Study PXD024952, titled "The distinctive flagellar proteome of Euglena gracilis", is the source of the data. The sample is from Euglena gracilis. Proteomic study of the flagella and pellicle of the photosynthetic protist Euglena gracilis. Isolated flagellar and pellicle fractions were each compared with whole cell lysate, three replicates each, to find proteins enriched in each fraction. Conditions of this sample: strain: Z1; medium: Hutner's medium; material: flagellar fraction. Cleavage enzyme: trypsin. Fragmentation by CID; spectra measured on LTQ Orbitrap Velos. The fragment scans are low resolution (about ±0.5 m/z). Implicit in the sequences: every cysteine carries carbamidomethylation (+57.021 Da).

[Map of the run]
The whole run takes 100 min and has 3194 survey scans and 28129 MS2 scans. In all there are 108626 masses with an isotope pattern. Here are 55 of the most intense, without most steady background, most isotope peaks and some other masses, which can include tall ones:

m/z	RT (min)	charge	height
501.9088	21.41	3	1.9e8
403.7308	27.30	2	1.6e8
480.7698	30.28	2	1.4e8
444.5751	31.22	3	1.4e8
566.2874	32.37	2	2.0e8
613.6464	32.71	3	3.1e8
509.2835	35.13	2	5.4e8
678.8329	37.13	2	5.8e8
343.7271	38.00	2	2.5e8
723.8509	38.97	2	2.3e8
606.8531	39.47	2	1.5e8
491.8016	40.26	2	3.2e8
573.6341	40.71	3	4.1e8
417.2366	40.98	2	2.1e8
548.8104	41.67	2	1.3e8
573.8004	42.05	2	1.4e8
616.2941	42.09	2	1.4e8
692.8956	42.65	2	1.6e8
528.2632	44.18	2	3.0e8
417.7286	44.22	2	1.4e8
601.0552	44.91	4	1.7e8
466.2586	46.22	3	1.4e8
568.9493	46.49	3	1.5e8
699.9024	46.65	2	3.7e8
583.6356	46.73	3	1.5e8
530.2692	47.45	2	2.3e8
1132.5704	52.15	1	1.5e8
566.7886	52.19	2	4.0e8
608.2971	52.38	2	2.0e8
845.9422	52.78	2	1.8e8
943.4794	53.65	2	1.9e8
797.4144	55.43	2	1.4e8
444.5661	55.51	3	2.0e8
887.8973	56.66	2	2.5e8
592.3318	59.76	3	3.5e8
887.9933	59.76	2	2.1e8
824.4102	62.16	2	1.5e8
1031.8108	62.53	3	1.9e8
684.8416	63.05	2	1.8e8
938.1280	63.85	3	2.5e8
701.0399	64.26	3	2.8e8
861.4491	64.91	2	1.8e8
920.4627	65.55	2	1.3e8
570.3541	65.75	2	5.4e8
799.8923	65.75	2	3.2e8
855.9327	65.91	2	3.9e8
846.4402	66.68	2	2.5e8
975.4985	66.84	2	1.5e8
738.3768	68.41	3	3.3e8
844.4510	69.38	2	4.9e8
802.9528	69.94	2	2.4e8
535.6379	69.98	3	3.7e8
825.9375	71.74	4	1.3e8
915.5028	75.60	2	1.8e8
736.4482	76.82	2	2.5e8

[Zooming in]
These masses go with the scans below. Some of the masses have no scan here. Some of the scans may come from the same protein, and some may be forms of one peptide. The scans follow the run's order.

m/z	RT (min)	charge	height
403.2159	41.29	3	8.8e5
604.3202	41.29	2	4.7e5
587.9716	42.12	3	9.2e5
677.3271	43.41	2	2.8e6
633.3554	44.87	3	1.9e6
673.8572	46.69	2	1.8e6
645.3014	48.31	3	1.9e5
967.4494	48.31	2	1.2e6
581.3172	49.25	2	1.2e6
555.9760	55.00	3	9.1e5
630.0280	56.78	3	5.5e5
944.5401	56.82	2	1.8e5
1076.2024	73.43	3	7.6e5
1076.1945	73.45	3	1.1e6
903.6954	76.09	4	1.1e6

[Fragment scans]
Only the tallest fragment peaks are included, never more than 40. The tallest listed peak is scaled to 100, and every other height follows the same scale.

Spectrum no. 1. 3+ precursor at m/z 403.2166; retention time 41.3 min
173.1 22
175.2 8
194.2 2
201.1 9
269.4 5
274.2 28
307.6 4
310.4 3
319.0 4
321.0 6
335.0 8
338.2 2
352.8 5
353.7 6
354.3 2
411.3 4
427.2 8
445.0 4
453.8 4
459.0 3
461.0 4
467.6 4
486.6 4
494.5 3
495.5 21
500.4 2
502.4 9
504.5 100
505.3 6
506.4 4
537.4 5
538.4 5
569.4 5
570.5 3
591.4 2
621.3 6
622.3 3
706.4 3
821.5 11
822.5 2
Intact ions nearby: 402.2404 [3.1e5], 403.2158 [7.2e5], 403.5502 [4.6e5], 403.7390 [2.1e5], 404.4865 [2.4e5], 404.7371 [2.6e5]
Top candidate: SIKFDDDLVR, confident
Interpreted peaks: 175.2 is y1, 274.2 is y2, 194.2 is y3²⁺, 502.4 is y4, 504.5 is y8²⁺, 201.1 is b2, 591.4 is b5, 706.4 is b6, 353.7 is b6²⁺, 821.5 is b7, 411.3 is b7²⁺, 495.5 is y8-H2O²⁺, 173.1 is a2, 822.5 is b7 13C

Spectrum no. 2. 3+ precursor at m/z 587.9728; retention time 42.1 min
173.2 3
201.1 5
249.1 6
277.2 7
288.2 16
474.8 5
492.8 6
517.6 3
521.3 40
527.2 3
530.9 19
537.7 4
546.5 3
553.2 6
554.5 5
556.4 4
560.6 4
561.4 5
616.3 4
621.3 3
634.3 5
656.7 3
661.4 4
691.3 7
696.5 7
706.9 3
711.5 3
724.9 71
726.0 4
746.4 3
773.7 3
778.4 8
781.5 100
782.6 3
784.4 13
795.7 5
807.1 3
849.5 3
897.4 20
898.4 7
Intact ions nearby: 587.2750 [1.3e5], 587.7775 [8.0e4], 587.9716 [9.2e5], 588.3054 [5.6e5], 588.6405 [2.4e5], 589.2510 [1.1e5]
Top candidate: SLLGCRPSISGGAEMVK, confident
Interpreted peaks: 634.3 is y6, 691.3 is y7, 778.4 is y8, 696.5 is y13²⁺, 724.9 is y14²⁺, 781.5 is y15²⁺, 521.3 is y15³⁺, 201.1 is b2, 784.4 is b7, 492.8 is b9²⁺, 173.2 is a2

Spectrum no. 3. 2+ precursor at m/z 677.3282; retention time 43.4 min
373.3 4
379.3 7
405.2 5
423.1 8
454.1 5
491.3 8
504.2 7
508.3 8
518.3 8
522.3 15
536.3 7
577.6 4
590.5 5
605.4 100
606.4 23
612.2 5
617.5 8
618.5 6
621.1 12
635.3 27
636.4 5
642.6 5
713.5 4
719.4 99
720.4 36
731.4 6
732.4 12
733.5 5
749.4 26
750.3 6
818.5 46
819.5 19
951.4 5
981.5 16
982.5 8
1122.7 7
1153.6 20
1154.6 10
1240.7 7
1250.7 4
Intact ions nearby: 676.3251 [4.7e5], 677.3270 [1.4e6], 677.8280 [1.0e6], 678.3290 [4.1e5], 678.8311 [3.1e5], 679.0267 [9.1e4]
Top candidate: ISGDYVNPEFGR, confident
Interpreted peaks: 379.3 is y3, 508.3 is y4, 605.4 is y5, 719.4 is y6, 818.5 is y7, 981.5 is y8, 1153.6 is y10, 577.6 is y10²⁺, 1240.7 is y11, 621.1 is y11²⁺, 373.3 is b4, 536.3 is b5, 635.3 is b6, 749.4 is b7, 1122.7 is b10, 518.3 is b5-H2O, 617.5 is b6-H2O, 731.4 is b7-H2O, 732.4 is b7-NH3, 606.4 is y5 13C, 636.4 is b6 13C, 720.4 is y6 13C, 733.5 is b7-NH3 13C, 750.3 is b7 13C, 819.5 is y7 13C, 982.5 is y8 13C, 1154.6 is y10 13C

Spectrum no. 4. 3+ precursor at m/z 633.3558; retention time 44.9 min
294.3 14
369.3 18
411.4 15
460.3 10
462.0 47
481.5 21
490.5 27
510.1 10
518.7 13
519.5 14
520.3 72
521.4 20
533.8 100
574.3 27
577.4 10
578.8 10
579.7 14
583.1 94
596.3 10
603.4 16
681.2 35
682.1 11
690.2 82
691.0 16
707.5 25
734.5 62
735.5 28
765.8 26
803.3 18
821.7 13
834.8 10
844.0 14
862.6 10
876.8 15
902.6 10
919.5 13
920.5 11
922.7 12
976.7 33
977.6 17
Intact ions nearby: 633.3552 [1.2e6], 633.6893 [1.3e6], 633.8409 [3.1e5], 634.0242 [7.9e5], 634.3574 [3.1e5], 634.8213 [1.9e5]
Top candidate: VLRPLQNTGGQLTPEFK, confident
Interpreted peaks: 294.3 is y2, 520.3 is y4, 734.5 is y6, 862.6 is y7, 919.5 is y8, 460.3 is y8²⁺, 976.7 is y9, 596.3 is y11²⁺, 765.8 is y14²⁺, 369.3 is b3, 707.5 is b6, 821.7 is b7, 411.4 is b7²⁺, 922.7 is b8, 462.0 is b8²⁺, 490.5 is b9²⁺, 583.1 is b11²⁺, 690.2 is b13²⁺, 803.3 is b15²⁺, 876.8 is b16²⁺, 603.4 is y5-H2O, 902.6 is y8-NH3, 481.5 is b9-H2O²⁺, 681.2 is b13-H2O²⁺, 521.4 is y4 13C, 735.5 is y6 13C, 977.6 is y9 13C

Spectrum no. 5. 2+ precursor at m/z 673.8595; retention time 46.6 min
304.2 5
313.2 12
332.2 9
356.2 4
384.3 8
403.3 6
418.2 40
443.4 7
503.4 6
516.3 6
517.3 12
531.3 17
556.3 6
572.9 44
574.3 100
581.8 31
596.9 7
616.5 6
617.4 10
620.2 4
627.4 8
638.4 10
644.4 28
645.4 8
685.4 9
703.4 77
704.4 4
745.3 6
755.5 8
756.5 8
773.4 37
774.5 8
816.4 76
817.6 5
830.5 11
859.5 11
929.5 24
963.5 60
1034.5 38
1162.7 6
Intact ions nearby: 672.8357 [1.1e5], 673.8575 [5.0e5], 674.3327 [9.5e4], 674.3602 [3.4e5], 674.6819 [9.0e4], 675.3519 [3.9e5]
Top candidate: IAQAFLEGVNER, confident
Interpreted peaks: 304.2 is y2, 418.2 is y3, 517.3 is y4, 574.3 is y5, 703.4 is y6, 816.4 is y7, 963.5 is y8, 1034.5 is y9, 1162.7 is y10, 581.8 is y10²⁺, 617.4 is y11²⁺, 313.2 is b3, 384.3 is b4, 531.3 is b5, 644.4 is b6, 773.4 is b7, 830.5 is b8, 929.5 is b9, 556.3 is y5-H2O, 685.4 is y6-H2O, 572.9 is y10-H2O²⁺, 627.4 is b6-NH3, 755.5 is b7-H2O, 756.5 is b7-NH3, 356.2 is a4, 503.4 is a5, 616.5 is a6, 645.4 is b6 13C, 704.4 is y6 13C, 774.5 is b7 13C, 817.6 is y7 13C

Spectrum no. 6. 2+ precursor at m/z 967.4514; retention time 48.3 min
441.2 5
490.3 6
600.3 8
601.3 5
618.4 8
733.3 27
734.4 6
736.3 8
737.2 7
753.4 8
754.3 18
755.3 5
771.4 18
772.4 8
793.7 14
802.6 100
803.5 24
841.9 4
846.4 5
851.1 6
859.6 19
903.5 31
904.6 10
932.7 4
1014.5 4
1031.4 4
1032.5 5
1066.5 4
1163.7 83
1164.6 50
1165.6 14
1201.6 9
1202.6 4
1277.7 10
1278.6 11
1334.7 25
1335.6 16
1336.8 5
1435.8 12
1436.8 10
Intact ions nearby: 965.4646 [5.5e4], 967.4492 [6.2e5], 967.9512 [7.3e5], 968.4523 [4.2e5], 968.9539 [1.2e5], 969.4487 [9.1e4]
Top candidate: DTNPATGNPYGLDQSIDR, confident
Interpreted peaks: 490.3 is y4, 618.4 is y5, 733.3 is y6, 846.4 is y7, 903.5 is y8, 1066.5 is y9, 1163.7 is y10, 1277.7 is y11, 1334.7 is y12, 1435.8 is y13, 802.6 is y15²⁺, 859.6 is y16²⁺, 600.3 is b6, 771.4 is b8, 1031.4 is b10, 1201.6 is b12, 753.4 is b8-H2O, 754.3 is b8-NH3, 1014.5 is b10-NH3, 734.4 is y6 13C, 755.3 is b8-NH3 13C, 772.4 is b8 13C, 904.6 is y8 13C, 1164.6 is y10 13C, 1202.6 is b12 13C, 1335.6 is y12 13C, 1436.8 is y13 13C

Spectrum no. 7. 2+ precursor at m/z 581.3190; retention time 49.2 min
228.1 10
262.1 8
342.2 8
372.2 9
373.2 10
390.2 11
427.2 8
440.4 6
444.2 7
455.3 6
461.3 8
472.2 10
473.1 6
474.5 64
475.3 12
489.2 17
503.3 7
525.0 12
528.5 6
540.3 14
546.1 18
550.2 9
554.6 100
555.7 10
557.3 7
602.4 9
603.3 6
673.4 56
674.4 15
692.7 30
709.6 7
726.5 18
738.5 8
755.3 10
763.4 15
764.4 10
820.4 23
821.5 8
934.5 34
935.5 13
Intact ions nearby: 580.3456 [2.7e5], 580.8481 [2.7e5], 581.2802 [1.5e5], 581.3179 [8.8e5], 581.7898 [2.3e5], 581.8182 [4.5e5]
Top candidate: LNNFLGLQDK, confident
Interpreted peaks: 262.1 is y2, 390.2 is y3, 503.3 is y4, 673.4 is y6, 820.4 is y7, 934.5 is y8, 525.0 is y9²⁺, 228.1 is b2, 342.2 is b3, 489.2 is b4, 602.4 is b5, 372.2 is y3-H2O, 373.2 is y3-NH3, 472.2 is b4-NH3, 461.3 is a4, 674.4 is y6 13C, 821.5 is y7 13C, 935.5 is y8 13C

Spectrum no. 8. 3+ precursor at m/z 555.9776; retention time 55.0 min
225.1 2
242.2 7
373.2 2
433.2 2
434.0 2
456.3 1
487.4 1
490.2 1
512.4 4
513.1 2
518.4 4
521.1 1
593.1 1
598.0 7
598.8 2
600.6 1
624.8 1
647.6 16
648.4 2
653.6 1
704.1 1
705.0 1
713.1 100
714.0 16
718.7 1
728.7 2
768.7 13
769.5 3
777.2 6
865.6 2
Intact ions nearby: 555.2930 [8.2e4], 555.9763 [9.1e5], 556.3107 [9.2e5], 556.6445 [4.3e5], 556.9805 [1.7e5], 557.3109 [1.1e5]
Top candidate: IQMVDTIHQLQALR, confident
Interpreted peaks: 728.7 is y6, 865.6 is y7, 598.0 is y10²⁺, 647.6 is y11²⁺, 713.1 is y12²⁺, 777.2 is y13²⁺, 518.4 is y13³⁺, 242.2 is b2, 768.7 is y13-NH3²⁺, 225.1 is b2-NH3

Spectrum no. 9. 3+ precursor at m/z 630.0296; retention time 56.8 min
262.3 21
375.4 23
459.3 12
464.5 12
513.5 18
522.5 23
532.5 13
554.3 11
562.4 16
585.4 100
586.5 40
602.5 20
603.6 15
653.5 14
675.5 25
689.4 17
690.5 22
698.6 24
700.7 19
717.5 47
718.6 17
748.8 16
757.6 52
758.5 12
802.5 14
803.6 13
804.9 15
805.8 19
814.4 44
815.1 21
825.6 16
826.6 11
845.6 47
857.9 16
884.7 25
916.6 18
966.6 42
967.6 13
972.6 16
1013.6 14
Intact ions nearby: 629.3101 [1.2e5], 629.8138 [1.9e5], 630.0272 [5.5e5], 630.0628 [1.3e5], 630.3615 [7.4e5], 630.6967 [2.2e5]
Top candidate: KLALQVATFAQDNLISR, confident
Interpreted peaks: 262.3 is y2, 375.4 is y3, 602.5 is y5, 717.5 is y6, 845.6 is y7, 916.6 is y8, 532.5 is y9²⁺, 653.5 is b6, 825.6 is b8, 972.6 is b9, 522.5 is b10²⁺, 757.6 is b14²⁺, 814.4 is b15²⁺, 857.9 is b16²⁺, 585.4 is y5-NH3, 815.1 is y15-H2O²⁺, 513.5 is b10-H2O²⁺, 718.6 is y6 13C

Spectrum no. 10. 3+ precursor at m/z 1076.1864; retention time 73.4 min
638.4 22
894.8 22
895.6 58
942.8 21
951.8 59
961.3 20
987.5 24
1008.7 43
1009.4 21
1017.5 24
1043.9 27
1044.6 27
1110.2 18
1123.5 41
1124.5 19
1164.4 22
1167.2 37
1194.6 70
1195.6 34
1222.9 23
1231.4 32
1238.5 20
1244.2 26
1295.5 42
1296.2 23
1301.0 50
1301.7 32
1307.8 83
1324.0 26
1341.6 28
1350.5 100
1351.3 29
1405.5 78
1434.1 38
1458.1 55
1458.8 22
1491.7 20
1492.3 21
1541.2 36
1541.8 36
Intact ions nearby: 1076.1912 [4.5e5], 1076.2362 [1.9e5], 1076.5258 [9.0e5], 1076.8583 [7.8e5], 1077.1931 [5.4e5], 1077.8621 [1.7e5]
Top candidate: ALQSQVNTYSDFHDISILADLEQGYGDVK, confident
Interpreted peaks: 638.4 is y6, 895.6 is y8, 1008.7 is y9, 1123.5 is y10, 1194.6 is y11, 1307.8 is y12, 1301.0 is y23²⁺, 1350.5 is y24²⁺, 1458.1 is y26²⁺, 1491.7 is b13, 1017.5 is b18²⁺, 1110.2 is b20²⁺, 1231.4 is b22²⁺, 1295.5 is b23²⁺, 1324.0 is b24²⁺, 1405.5 is b25²⁺, 1434.1 is b26²⁺, 1541.2 is b28²⁺, 987.5 is b9-H2O, 951.8 is b17-H2O²⁺, 1043.9 is b19-H2O²⁺, 1124.5 is y10 13C, 1195.6 is y11 13C

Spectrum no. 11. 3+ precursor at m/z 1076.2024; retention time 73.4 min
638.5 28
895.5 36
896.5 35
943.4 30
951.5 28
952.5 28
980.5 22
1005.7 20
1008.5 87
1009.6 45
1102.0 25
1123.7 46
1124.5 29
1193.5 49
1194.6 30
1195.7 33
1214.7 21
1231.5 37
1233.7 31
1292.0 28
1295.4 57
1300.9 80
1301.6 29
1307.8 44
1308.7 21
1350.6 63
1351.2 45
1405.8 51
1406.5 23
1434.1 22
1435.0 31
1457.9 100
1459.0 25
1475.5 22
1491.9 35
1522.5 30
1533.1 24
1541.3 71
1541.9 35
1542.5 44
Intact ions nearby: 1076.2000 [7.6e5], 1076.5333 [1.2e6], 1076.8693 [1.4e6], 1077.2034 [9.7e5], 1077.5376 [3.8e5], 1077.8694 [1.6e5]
The same precursor as scan 10 and at about the same time. Recurring here: scan 10's y6, y8, y9, y10, y12, y23²⁺, y24²⁺ and y26²⁺.
Top candidate: ALQSQVNTYSDFHDISILADLEQGYGDVK, probable
Interpreted peaks: 638.5 is y6, 895.5 is y8, 1008.5 is y9, 1123.7 is y10, 1307.8 is y12, 1193.5 is y21²⁺, 1300.9 is y23²⁺, 1350.6 is y24²⁺, 943.4 is y25³⁺, 1457.9 is y26²⁺, 1005.7 is b9, 1231.5 is b22²⁺, 1295.4 is b23²⁺, 1434.1 is b26²⁺, 951.5 is b17-H2O²⁺, 1009.6 is y9 13C, 1124.5 is y10 13C, 1308.7 is y12 13C

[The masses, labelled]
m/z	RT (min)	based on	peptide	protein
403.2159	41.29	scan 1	SIKFDDDLVR	MS-ICL
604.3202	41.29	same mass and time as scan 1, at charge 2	SIKFDDDLVR	MS-ICL
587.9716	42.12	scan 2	SLLGCRPSISGGAEMVK	MS-ICL
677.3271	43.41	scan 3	ISGDYVNPEFGR	MS-ICL
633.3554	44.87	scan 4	VLRPLQNTGGQLTPEFK	MS-ICL
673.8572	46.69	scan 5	IAQAFLEGVNER	MS-ICL
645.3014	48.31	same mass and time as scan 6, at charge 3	DTNPATGNPYGLDQSIDR	MS-ICL
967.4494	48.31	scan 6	DTNPATGNPYGLDQSIDR	MS-ICL
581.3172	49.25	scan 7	LNNFLGLQDK	MS-ICL
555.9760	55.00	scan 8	IQMVDTIHQLQALR	MS-ICL
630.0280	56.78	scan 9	KLALQVATFAQDNLISR	MS-ICL
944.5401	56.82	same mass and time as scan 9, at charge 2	KLALQVATFAQDNLISR	MS-ICL
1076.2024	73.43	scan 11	ALQSQVNTYSDFHDISILADLEQGYGDVK	MS-ICL
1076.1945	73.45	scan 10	ALQSQVNTYSDFHDISILADLEQGYGDVK	MS-ICL
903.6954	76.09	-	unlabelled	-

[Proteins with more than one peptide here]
- Scans 1, 2, 3, 4, 5, 6, 7, 8, 9, 10 and 11: 10 peptides of malate synthase (MS-ICL, Q8LPA6, Euglena gracilis). These scans cover residues 550-561, 569-612, 686-709, 722-750, 866-883, 907-918 and 948-964 of its 1165 residues.